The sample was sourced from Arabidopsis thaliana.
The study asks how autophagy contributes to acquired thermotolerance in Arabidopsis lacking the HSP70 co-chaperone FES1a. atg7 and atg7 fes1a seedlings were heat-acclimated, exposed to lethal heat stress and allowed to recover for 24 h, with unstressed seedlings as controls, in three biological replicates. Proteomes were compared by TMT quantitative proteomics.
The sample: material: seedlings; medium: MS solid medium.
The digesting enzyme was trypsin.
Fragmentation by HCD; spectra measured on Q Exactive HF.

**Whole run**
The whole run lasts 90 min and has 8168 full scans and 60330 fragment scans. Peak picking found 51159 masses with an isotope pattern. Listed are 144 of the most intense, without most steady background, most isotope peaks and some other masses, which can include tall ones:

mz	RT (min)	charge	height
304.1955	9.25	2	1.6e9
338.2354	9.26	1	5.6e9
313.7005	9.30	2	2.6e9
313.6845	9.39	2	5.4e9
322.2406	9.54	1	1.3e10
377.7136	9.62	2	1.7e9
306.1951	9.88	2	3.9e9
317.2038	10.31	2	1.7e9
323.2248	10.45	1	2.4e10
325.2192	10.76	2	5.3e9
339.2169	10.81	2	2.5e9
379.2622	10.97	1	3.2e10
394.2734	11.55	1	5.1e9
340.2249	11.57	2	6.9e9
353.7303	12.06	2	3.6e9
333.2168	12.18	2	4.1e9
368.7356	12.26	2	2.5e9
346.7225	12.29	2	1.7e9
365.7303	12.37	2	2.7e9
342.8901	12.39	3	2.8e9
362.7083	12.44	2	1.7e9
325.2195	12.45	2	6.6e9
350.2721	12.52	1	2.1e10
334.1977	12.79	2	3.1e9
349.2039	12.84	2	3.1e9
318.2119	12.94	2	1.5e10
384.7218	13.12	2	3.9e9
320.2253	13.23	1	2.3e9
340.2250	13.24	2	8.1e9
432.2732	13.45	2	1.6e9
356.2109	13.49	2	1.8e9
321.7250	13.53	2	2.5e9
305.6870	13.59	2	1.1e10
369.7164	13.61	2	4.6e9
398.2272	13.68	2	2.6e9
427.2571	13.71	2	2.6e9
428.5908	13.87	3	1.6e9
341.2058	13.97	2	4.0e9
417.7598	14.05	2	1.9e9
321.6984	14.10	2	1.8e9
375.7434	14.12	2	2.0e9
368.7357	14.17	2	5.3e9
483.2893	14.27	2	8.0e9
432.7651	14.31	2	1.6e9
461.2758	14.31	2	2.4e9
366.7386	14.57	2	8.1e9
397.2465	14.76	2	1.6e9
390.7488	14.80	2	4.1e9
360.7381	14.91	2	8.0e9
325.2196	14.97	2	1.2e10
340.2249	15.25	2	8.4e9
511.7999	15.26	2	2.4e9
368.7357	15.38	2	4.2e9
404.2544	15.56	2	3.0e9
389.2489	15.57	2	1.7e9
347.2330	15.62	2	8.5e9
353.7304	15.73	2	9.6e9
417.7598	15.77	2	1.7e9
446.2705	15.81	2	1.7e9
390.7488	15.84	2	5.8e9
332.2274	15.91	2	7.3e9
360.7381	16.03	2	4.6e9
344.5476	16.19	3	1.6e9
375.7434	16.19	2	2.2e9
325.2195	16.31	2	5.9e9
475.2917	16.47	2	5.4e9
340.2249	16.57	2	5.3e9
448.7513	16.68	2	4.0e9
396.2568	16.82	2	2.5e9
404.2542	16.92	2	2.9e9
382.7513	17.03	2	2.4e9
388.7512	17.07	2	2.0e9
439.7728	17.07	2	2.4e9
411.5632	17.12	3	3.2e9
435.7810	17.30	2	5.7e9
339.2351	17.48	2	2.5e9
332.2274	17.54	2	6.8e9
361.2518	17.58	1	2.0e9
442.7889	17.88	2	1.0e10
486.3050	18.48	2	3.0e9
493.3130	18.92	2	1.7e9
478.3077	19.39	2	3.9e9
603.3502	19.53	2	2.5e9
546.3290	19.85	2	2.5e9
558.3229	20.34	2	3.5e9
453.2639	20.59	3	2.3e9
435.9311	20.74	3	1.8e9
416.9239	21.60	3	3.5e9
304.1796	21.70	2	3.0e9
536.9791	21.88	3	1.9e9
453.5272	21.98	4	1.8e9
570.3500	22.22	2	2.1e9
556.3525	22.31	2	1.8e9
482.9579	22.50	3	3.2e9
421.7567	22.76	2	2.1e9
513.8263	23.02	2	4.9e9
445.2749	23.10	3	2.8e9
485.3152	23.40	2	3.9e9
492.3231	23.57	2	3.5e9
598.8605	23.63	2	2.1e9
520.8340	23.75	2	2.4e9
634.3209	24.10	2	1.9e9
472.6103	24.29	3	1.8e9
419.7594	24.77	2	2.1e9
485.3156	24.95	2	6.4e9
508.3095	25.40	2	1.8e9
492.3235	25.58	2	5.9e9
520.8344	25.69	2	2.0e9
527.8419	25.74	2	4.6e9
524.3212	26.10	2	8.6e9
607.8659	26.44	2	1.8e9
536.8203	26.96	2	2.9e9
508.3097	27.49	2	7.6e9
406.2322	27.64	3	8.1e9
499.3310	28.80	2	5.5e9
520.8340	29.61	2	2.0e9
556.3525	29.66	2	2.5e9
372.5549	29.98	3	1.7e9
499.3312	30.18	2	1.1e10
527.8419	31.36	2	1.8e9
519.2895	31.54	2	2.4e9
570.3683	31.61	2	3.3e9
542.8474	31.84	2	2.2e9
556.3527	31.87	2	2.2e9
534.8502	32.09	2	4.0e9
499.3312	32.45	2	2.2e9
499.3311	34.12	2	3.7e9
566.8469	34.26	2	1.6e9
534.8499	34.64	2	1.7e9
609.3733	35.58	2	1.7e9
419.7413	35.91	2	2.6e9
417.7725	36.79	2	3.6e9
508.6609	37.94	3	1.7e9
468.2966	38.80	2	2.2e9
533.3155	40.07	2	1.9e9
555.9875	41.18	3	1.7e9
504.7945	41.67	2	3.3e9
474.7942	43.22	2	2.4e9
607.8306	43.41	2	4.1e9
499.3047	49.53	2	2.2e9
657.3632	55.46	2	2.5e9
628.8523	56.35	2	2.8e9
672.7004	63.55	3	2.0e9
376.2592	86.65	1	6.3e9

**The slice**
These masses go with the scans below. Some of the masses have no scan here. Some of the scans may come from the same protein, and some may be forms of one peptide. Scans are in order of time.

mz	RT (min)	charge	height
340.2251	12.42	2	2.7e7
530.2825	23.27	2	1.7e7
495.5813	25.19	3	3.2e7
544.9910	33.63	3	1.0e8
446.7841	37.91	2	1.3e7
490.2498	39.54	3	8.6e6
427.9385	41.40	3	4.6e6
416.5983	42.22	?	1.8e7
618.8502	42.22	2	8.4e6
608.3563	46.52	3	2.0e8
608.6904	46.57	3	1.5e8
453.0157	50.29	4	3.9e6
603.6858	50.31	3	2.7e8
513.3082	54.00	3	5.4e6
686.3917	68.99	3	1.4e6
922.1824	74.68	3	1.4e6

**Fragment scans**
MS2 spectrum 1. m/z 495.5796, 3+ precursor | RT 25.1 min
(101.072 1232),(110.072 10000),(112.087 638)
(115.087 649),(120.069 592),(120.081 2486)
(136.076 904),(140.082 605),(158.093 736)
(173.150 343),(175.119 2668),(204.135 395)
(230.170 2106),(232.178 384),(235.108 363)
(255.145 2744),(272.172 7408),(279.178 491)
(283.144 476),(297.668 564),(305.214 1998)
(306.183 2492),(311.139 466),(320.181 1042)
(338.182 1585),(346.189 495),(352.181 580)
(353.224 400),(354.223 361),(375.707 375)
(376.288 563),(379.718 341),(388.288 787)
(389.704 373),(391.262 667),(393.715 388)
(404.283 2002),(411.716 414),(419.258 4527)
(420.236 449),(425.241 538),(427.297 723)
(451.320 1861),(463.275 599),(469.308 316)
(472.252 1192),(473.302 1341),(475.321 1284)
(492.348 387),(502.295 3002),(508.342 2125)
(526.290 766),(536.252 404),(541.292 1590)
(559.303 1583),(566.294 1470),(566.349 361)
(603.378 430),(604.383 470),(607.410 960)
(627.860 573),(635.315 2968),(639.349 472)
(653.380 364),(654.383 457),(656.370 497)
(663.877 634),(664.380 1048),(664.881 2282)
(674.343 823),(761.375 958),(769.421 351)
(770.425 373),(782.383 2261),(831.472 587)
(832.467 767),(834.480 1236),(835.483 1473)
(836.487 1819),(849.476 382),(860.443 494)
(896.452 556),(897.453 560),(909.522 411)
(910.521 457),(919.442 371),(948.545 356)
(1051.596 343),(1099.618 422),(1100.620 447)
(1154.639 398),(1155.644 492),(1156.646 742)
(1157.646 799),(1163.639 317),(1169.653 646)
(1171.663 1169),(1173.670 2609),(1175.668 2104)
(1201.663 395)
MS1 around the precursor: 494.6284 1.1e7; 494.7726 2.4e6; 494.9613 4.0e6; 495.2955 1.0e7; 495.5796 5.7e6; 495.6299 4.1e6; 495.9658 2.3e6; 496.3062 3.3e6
Ion assignments: {"110.072": "imm H", "112.087": "imm R-NH3", "120.081": "imm F", "136.076": "imm Y", "158.093": "y1-NH3", "175.119": "y1", "255.145": "y2-NH3", "272.172": "y2", "305.214": "whole tag", "352.181": "b3^2", "391.262": "a1", "419.258": "b1", "472.252": "y4", "502.295": "b2-CH4SO", "566.294": "b2", "635.315": "y5", "639.349": "b3-CH4SO", "782.383": "y6", "919.442": "y7"}
Best match: [TMTpro]-NM[Oxidation]HFYAEPR
Confidence: 0.99
From: Chloroplast stem-loop binding protein of 41 kDa a, chloroplastic (CSP41A, Q9LYA9)

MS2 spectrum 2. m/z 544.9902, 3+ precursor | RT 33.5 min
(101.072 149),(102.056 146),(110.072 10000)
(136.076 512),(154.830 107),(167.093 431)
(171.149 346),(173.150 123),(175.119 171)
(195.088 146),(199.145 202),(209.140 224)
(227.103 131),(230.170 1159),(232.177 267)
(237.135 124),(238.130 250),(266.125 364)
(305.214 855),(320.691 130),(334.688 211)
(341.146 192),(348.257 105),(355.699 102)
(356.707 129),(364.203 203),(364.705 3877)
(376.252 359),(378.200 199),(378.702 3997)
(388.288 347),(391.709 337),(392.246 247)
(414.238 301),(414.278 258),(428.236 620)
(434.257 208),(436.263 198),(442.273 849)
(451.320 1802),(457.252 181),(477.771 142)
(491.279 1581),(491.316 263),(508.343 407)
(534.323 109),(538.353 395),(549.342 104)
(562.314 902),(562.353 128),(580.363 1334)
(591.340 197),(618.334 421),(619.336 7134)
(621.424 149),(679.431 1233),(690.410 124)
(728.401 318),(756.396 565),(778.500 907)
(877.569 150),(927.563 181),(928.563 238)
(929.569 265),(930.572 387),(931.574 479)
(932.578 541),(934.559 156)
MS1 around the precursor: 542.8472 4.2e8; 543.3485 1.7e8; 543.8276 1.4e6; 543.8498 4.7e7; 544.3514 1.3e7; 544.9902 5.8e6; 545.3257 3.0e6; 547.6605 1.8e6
Ion assignments: {"102.056": "imm E", "110.072": "imm H", "167.093": "int GH-CO", "171.149": "int VV-CO", "195.088": "int GH", "199.145": "int VV", "209.140": "int HV-CO", "237.135": "int HV", "266.125": "int AGH", "305.214": "whole tag", "348.257": "a1", "376.252": "b1", "378.702": "b5^2", "428.236": "b6^2", "451.320": "y1", "477.771": "b7^2", "491.279": "b2", "534.323": "a3", "562.314": "b3", "562.353": "y2-H2O", "580.363": "y2", "591.340": "a4", "619.336": "b4", "679.431": "y3", "728.401": "a5", "756.396": "b5", "778.500": "y4", "877.569": "y5"}
Best match: [TMTpro]-ADAGHVVVEK[TMTpro]
Confidence: 0.99
From: Chloroplast stem-loop binding protein of 41 kDa a, chloroplastic (CSP41A, Q9LYA9)

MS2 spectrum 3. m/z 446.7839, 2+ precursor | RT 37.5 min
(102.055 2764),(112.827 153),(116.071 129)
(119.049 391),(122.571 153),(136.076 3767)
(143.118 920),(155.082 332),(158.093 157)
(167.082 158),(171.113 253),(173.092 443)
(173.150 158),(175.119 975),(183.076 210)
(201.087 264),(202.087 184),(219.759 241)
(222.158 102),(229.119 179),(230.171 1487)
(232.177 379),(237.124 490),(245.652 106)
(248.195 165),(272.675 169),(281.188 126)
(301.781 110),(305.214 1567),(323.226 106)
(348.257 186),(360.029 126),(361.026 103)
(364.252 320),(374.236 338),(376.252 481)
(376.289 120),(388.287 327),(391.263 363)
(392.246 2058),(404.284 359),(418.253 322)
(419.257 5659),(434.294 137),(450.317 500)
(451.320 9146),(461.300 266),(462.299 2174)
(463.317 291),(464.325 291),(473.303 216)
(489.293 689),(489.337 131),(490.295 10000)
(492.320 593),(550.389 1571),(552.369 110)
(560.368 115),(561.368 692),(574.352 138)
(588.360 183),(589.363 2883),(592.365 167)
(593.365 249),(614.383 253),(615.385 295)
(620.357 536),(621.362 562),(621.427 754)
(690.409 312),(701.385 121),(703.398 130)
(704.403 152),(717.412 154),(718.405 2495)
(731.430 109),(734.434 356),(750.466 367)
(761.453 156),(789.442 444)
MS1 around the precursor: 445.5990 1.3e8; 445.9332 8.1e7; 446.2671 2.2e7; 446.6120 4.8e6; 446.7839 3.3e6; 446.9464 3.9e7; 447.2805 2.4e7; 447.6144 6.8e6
Ion assignments: -
Best match: unassigned

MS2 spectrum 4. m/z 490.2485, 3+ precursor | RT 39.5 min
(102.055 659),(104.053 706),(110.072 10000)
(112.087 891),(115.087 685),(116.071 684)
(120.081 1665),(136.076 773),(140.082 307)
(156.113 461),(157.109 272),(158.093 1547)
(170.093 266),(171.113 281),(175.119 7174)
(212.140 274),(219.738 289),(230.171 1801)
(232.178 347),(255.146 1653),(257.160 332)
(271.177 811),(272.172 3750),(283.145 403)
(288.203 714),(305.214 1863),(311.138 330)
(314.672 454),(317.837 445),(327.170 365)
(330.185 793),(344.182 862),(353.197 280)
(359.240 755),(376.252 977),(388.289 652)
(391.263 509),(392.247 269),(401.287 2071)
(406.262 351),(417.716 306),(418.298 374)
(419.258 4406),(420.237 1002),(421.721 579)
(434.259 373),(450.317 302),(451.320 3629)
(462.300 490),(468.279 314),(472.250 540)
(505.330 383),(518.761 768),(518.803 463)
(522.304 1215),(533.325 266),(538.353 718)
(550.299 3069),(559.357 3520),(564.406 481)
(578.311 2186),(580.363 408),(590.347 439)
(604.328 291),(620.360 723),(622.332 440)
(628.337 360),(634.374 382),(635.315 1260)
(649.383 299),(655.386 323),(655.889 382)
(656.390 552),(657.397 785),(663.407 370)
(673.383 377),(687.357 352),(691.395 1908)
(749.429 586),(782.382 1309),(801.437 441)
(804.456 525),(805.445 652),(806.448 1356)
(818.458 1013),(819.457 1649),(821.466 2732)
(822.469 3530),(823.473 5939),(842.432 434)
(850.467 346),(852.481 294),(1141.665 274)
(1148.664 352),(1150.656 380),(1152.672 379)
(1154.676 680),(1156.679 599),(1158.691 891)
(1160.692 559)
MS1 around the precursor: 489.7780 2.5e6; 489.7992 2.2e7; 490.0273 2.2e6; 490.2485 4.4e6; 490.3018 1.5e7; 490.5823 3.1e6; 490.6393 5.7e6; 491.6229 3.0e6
Compared with scan 1, the neutral mass is about 15.99 Da lighter. Recurring here: scan 1's b1, y1, y2, y4, y5 and y6. Shifted by that mass, divided by the ion's charge: that scan's b2 to 550.299, b3^2 to 344.182.
Ion assignments: {"102.055": "imm E", "104.053": "imm M", "110.072": "imm H", "112.087": "imm R-NH3", "120.081": "imm F", "136.076": "imm Y", "157.109": "y1-H2O", "158.093": "y1-NH3", "175.119": "y1", "255.146": "y2-NH3", "272.172": "y2", "305.214": "whole tag", "344.182": "b3^2", "391.263": "a1", "417.716": "b4^2", "419.258": "b1", "472.250": "y4", "522.304": "a2", "550.299": "b2", "635.315": "y5", "687.357": "b3", "782.382": "y6"}
Best match: [TMTpro]-NMHFYAEPR
Confidence: 0.99
From: Chloroplast stem-loop binding protein of 41 kDa a, chloroplastic (CSP41A, Q9LYA9)

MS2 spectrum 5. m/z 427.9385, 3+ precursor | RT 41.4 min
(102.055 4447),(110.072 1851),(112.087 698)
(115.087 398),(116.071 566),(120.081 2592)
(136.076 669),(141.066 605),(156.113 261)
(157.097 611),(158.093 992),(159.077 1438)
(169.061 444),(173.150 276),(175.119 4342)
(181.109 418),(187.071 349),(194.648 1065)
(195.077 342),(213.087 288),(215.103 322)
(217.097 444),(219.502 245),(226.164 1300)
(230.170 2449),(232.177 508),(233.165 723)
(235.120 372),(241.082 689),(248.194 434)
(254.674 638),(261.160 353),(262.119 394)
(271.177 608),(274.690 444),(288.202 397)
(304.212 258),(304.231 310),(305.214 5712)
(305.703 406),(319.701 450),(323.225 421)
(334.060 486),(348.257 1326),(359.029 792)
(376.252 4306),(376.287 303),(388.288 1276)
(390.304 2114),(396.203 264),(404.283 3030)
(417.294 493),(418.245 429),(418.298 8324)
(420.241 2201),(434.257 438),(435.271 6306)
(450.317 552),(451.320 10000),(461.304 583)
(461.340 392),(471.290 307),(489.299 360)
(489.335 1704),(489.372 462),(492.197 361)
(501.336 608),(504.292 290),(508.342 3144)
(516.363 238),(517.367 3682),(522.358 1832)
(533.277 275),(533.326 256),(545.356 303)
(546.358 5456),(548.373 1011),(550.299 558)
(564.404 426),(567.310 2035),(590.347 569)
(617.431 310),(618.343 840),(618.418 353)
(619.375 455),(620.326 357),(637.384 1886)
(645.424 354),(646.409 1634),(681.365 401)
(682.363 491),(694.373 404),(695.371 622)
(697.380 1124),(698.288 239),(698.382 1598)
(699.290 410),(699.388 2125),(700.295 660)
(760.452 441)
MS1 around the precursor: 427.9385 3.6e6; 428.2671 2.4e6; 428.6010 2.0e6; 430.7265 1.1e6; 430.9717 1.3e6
Ion assignments: {"226.164": "y1^2", "305.214": "whole tag", "348.257": "a1", "376.252": "b1", "451.320": "y1", "461.340": "a2", "489.335": "b2", "522.358": "y2", "546.358": "b3", "617.431": "a4", "619.375": "y3-H2O", "637.384": "y3", "645.424": "b4", "760.452": "b5"}
Best match: [TMTpro]-AIGVDAK[TMTpro]
Confidence: 0.80
From: Chloroplast stem-loop binding protein of 41 kDa a, chloroplastic (CSP41A, Q9LYA9), if the peptide is right

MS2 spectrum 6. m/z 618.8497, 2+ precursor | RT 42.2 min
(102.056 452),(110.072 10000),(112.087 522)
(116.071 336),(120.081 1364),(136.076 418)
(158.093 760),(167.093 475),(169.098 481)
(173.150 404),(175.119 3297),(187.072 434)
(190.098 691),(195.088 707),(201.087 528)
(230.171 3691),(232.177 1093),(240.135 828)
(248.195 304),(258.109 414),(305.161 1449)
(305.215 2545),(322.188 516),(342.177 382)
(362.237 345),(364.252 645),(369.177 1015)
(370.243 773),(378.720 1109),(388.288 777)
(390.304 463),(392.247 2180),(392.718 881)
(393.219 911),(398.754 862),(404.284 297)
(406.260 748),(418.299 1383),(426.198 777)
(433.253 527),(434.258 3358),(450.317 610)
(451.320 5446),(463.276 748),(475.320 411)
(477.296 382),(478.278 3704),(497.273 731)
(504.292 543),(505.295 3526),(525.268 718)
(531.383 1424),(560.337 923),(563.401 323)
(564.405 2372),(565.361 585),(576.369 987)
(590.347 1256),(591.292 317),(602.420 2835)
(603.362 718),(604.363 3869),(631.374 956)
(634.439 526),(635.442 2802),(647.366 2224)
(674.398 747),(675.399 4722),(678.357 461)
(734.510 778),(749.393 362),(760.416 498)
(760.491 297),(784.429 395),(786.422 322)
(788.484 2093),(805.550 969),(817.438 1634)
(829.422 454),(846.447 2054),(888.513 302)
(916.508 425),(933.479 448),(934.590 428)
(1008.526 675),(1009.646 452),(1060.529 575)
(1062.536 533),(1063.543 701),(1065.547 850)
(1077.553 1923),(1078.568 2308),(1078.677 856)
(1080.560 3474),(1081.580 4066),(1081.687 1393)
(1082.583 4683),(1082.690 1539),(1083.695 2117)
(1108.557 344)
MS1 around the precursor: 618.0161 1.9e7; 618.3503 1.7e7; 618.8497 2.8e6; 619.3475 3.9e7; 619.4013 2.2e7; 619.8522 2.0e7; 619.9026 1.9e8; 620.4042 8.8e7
Ion assignments: -
Best match: unidentified

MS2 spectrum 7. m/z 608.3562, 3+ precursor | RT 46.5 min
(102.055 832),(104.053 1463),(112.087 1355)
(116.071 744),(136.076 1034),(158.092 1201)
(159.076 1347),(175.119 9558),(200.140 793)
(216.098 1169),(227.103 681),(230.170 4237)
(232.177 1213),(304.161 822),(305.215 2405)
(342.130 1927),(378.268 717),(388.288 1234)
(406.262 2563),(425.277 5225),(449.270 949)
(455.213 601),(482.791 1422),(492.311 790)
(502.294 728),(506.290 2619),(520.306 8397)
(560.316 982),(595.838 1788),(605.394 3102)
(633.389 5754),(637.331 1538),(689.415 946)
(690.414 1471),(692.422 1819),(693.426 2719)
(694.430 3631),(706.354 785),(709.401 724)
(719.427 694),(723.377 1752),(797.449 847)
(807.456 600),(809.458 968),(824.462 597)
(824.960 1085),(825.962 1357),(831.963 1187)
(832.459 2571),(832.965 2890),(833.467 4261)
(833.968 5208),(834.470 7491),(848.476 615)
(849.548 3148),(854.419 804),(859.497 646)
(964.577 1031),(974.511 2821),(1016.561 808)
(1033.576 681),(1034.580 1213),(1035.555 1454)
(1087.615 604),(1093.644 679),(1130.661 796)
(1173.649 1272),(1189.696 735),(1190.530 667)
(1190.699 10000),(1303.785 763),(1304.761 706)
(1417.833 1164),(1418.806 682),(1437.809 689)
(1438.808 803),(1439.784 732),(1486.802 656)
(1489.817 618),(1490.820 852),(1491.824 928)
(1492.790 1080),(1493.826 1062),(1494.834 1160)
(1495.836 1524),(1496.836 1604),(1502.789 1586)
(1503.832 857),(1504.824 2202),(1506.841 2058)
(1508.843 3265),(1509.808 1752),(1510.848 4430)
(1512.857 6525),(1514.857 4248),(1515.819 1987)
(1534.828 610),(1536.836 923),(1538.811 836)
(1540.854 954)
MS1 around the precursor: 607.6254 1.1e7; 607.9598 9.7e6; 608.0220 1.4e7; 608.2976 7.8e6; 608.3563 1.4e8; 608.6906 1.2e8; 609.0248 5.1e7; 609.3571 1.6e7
Ion assignments: {"102.055": "imm E", "112.087": "imm R-NH3", "158.092": "y1-NH3", "175.119": "y1", "304.161": "y2", "305.215": "whole tag", "342.130": "int PED", "378.268": "a1", "406.262": "b1", "425.277": "y4^2", "455.213": "int LPED", "482.791": "y5^2", "492.311": "a2", "502.294": "b2-H2O", "520.306": "b2", "595.838": "y7^2", "605.394": "a3", "633.389": "b3", "709.401": "y9^2", "849.548": "y4", "964.577": "y5", "974.511": "b6", "1016.561": "int PEDLK[TMTpro]E", "1173.649": "y7-NH3"}
Best match: [TMTpro]-TNLPEDLK[TMTpro]ER
Confidence: 0.99
From: Chloroplast stem-loop binding protein of 41 kDa a, chloroplastic (CSP41A, Q9LYA9)
Likely interfering peptide: [TMTpro]-SGGMSNEMYNTVAR (3+, m/z 607.63): b2 449.270, b3 506.290, y5 560.316, b4 637.331, y6 723.377, y7 854.419

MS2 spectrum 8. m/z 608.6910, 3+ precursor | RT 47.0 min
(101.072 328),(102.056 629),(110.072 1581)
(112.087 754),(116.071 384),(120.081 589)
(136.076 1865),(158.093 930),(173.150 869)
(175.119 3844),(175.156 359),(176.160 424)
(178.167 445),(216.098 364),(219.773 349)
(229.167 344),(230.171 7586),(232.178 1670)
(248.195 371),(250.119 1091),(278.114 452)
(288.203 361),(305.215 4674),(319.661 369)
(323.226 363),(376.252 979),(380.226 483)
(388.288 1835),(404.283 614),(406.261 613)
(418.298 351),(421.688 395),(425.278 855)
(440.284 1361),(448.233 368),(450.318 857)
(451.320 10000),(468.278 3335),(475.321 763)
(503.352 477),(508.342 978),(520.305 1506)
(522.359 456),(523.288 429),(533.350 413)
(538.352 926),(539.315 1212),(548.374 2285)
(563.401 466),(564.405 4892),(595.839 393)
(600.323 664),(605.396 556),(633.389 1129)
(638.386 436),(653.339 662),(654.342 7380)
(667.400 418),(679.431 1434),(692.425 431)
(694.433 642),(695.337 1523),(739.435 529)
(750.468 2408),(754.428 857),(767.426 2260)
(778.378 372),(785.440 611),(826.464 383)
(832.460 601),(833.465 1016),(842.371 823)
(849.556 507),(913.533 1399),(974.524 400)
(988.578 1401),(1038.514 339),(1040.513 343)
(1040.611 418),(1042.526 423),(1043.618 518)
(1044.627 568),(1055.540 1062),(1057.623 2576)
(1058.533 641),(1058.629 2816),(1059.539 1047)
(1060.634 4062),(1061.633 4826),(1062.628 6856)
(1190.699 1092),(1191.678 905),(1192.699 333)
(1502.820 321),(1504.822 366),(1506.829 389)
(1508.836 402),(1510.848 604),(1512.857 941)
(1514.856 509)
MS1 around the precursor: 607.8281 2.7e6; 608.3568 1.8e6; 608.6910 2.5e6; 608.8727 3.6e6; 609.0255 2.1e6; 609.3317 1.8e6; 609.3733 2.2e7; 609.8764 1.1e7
Ion assignments: {"102.056": "imm E", "112.087": "imm R-NH3", "158.093": "y1-NH3", "175.119": "y1", "305.215": "whole tag", "406.261": "b1", "425.278": "y4^2", "520.305": "b2", "595.839": "y7^2", "605.396": "a3", "633.389": "b3", "849.556": "y4"}
Best match: [TMTpro]-TNLPEDLK[TMTpro]ER isolated at M+1
Confidence: 0.40
From: Chloroplast stem-loop binding protein of 41 kDa a, chloroplastic (CSP41A, Q9LYA9), if the peptide is right

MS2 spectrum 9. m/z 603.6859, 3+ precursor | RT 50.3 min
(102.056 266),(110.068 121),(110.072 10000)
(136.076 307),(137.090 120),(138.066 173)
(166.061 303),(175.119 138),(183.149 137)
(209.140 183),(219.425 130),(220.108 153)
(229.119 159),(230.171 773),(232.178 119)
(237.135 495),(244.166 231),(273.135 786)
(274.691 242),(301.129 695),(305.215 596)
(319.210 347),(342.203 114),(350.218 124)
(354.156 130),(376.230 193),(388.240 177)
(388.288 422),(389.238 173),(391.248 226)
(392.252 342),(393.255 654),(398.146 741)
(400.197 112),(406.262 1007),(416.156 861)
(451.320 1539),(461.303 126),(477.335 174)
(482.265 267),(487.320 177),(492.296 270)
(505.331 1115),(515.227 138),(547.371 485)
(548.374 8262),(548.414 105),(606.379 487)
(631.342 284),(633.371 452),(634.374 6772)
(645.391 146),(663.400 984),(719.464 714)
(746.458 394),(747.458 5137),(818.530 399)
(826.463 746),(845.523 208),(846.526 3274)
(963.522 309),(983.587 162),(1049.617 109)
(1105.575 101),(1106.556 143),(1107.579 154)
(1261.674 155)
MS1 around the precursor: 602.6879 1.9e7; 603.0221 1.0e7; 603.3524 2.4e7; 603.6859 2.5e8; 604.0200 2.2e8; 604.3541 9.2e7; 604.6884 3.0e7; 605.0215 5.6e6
Ion assignments: {"102.056": "imm E", "110.072": "imm H", "136.076": "imm Y", "209.140": "int VH-CO", "229.119": "int VE", "237.135": "int VH", "273.135": "int HY-CO", "274.691": "y2^2", "301.129": "int HY", "305.215": "whole tag", "342.203": "int VEI", "350.218": "int IVH", "400.197": "int VHY", "406.262": "b1", "416.156": "int HYD", "451.320": "y1", "477.335": "a2", "482.265": "y5^2", "487.320": "b2-H2O", "492.296": "b6^2", "505.331": "b2", "515.227": "int VHYD", "548.374": "y2", "606.379": "a3", "631.342": "b8^2", "634.374": "b3", "645.391": "y3-H2O", "663.400": "y3", "719.464": "a4", "747.458": "b4", "818.530": "a5", "826.463": "y4", "846.526": "b5", "963.522": "y5", "983.587": "b6", "1261.674": "b8"}
Best match: [TMTpro]-TVEIVHYDPK[TMTpro]
Confidence: 0.99
From: Chloroplast stem-loop binding protein of 41 kDa a, chloroplastic (CSP41A, Q9LYA9)

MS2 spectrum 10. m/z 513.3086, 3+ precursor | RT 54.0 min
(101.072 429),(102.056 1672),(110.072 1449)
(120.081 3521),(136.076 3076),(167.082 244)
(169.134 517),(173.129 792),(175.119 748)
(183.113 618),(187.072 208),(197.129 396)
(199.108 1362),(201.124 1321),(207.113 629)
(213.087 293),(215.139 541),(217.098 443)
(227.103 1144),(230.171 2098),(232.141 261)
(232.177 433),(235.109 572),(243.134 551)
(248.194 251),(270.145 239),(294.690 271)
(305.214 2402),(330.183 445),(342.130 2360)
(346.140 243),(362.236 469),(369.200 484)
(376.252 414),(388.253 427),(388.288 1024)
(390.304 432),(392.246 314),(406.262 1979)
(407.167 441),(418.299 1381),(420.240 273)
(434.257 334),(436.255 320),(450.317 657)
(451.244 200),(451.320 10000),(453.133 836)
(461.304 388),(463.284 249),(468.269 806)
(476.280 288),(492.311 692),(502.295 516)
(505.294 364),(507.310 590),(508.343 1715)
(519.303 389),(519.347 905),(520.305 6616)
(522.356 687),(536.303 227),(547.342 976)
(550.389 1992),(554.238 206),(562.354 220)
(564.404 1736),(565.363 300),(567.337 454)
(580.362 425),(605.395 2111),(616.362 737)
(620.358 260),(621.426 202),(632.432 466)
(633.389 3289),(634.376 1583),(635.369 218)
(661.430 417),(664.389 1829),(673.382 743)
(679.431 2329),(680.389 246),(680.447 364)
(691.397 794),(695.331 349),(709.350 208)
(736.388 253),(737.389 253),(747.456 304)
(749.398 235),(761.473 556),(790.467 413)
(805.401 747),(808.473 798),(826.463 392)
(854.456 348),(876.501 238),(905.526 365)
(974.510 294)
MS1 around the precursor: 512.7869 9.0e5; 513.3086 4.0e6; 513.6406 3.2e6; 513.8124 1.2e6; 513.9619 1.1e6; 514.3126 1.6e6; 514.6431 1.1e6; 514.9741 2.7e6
Relative to scan 7, the neutral mass is about 285.14 Da lighter. The peaks in common include that scan's b1, b2, b3 and b6. Moved by the same mass: scan 7's y4 to 564.404 (y2 here), y5 to 679.431 (y3 here).
Ion assignments: {"102.056": "imm E", "305.214": "whole tag", "342.130": "int PED", "406.262": "b1", "451.320": "y1", "492.311": "a2", "502.295": "b2-H2O", "520.305": "b2", "564.404": "y2", "605.395": "a3", "616.362": "b3-NH3", "633.389": "b3", "679.431": "y3", "790.467": "y4-H2O", "808.473": "y4", "905.526": "y5", "974.510": "b6"}
Best match: [TMTpro]-TNLPEDLK[TMTpro]
Confidence: 0.99
From: Chloroplast stem-loop binding protein of 41 kDa a, chloroplastic (CSP41A, Q9LYA9)
Likely interfering peptide: [TMTpro]-IESLEPVVHGR (3+, m/z 513.96): y1 175.119, y2 232.141, y3 369.200, y4 468.269, b2 547.342, y5 567.337, b3 634.376, y6 664.389, b4 747.456, b5 876.501

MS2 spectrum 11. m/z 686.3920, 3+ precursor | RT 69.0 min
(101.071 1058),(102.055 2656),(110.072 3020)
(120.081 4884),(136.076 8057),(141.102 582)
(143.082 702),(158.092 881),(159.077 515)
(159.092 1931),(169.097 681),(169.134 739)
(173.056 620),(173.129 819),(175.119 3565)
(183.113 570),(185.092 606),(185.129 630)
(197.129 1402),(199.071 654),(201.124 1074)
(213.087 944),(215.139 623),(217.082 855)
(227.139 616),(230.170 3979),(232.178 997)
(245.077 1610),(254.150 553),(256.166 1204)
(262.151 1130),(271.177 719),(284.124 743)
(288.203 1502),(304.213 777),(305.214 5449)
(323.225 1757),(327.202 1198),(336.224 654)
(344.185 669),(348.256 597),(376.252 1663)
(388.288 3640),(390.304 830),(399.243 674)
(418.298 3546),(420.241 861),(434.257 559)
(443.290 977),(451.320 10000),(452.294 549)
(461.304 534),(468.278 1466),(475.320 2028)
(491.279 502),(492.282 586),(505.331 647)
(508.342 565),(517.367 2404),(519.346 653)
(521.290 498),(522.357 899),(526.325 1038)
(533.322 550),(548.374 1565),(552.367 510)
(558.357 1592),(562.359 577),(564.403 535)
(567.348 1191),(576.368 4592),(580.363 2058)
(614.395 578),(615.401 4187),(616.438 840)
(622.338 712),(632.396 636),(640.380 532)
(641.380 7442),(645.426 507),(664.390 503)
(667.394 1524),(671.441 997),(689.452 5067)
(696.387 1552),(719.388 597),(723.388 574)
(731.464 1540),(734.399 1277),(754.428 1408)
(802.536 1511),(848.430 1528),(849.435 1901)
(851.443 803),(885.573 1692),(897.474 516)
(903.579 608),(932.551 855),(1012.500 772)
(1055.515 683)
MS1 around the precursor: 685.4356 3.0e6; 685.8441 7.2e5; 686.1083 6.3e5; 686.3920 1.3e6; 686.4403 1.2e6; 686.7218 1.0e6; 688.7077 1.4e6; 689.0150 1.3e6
Ion assignments: {"102.055": "imm E", "305.214": "whole tag", "348.256": "a1", "376.252": "b1", "451.320": "y1", "475.320": "b2", "548.374": "a3", "558.357": "b3-H2O", "576.368": "b3", "580.363": "y2", "667.394": "y3", "671.441": "b4-H2O", "689.452": "b4", "754.428": "y4", "802.536": "b5", "885.573": "b6-H2O", "903.579": "b6", "1055.515": "y7"}
Best match: [TMTpro]-AVTILTVGDESSEK[TMTpro]
Confidence: 0.99
From: Chloroplast stem-loop binding protein of 41 kDa a, chloroplastic (CSP41A, Q9LYA9)

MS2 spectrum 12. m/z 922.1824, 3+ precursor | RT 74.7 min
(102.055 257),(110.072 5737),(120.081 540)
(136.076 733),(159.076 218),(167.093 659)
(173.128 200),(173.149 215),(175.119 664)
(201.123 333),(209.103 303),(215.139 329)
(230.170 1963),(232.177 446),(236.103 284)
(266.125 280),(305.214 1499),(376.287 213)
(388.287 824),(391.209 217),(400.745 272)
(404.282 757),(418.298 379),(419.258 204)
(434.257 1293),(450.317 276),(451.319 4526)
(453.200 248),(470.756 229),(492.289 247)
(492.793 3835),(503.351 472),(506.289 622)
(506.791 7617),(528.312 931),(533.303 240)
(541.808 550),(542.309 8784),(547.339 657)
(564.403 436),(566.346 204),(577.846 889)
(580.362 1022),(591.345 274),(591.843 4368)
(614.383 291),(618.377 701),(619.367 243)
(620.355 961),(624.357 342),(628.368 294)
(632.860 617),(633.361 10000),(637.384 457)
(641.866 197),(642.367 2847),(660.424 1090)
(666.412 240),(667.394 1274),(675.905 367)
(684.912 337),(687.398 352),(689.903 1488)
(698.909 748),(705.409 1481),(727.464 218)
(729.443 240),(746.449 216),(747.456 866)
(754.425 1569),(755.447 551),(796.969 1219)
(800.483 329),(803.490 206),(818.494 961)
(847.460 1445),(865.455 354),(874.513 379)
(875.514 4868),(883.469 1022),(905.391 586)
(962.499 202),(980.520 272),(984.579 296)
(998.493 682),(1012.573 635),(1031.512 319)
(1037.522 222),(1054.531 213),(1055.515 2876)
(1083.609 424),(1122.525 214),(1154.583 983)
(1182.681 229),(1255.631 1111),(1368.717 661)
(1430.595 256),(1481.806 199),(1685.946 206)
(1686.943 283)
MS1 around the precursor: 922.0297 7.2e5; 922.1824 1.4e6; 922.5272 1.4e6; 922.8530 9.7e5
Compared with scan 11, the neutral mass is about 707.37 Da heavier. The peaks in common include scan 11's y1, y2, y3, y4 and y7. Moved by the same mass: that scan's b1 to 1083.609 (b8 here), b2 to 1182.681 (b9 here).
Ion assignments: {"102.055": "imm E", "110.072": "imm H", "159.076": "int SA", "173.128": "int LS-CO", "201.123": "int LS", "209.103": "int HA", "215.139": "int TI", "266.125": "int AGH", "305.214": "whole tag", "434.257": "b1", "451.319": "y1", "506.791": "b7^2", "533.303": "b8-H2O^2", "542.309": "b8^2", "547.339": "b2", "580.362": "y2", "591.843": "b9^2", "633.361": "b10-H2O^2", "642.367": "b10^2", "660.424": "b3", "667.394": "y3", "689.903": "b11-H2O^2", "698.909": "b11^2", "729.443": "b4-H2O", "746.449": "b12-H2O^2", "747.456": "b4", "754.425": "y4", "755.447": "b12^2", "796.969": "b13-H2O^2", "800.483": "b5-H2O", "818.494": "b5", "865.455": "y5-H2O", "875.514": "b6", "883.469": "y5", "984.579": "a7", "998.493": "y6", "1012.573": "b7", "1055.515": "y7", "1083.609": "b8", "1154.583": "y8", "1182.681": "b9", "1255.631": "y9", "1368.717": "y10", "1481.806": "y11"}
Best match: [TMTpro]-ELLSAGHAVTILTVGDESSEK[TMTpro]
Confidence: 0.99
From: Chloroplast stem-loop binding protein of 41 kDa a, chloroplastic (CSP41A, Q9LYA9)

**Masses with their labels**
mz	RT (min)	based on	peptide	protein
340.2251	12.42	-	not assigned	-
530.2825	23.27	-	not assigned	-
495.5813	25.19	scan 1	[TMTpro]-NM[Oxidation]HFYAEPR	CSP41A
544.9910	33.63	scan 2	[TMTpro]-ADAGHVVVEK[TMTpro]	CSP41A
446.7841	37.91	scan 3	not assigned	-
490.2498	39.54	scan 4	[TMTpro]-NMHFYAEPR	CSP41A
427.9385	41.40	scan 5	[TMTpro]-AIGVDAK[TMTpro] (uncertain)	CSP41A, if the peptide is right
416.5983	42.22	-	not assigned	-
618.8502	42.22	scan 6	not assigned	-
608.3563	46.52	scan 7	[TMTpro]-TNLPEDLK[TMTpro]ER	CSP41A
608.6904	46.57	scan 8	[TMTpro]-TNLPEDLK[TMTpro]ER isolated at M+1 (only a guess)	CSP41A, if the peptide is right
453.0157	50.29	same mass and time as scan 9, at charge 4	[TMTpro]-TVEIVHYDPK[TMTpro]	CSP41A
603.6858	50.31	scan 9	[TMTpro]-TVEIVHYDPK[TMTpro]	CSP41A
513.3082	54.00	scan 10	[TMTpro]-TNLPEDLK[TMTpro]	CSP41A
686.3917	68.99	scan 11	[TMTpro]-AVTILTVGDESSEK[TMTpro]	CSP41A
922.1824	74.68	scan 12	[TMTpro]-ELLSAGHAVTILTVGDESSEK[TMTpro]	CSP41A

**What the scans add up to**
- Scans 1, 2, 4, 7, 9, 10, 11 and 12: 7 peptides of Chloroplast stem-loop binding protein of 41 kDa a, chloroplastic (CSP41A, Q9LYA9). These scans cover residues 102-122, 212-221, 322-331, 345-353 and 365-374 of its 406 residues. Scans 5 and 8 may belong here too.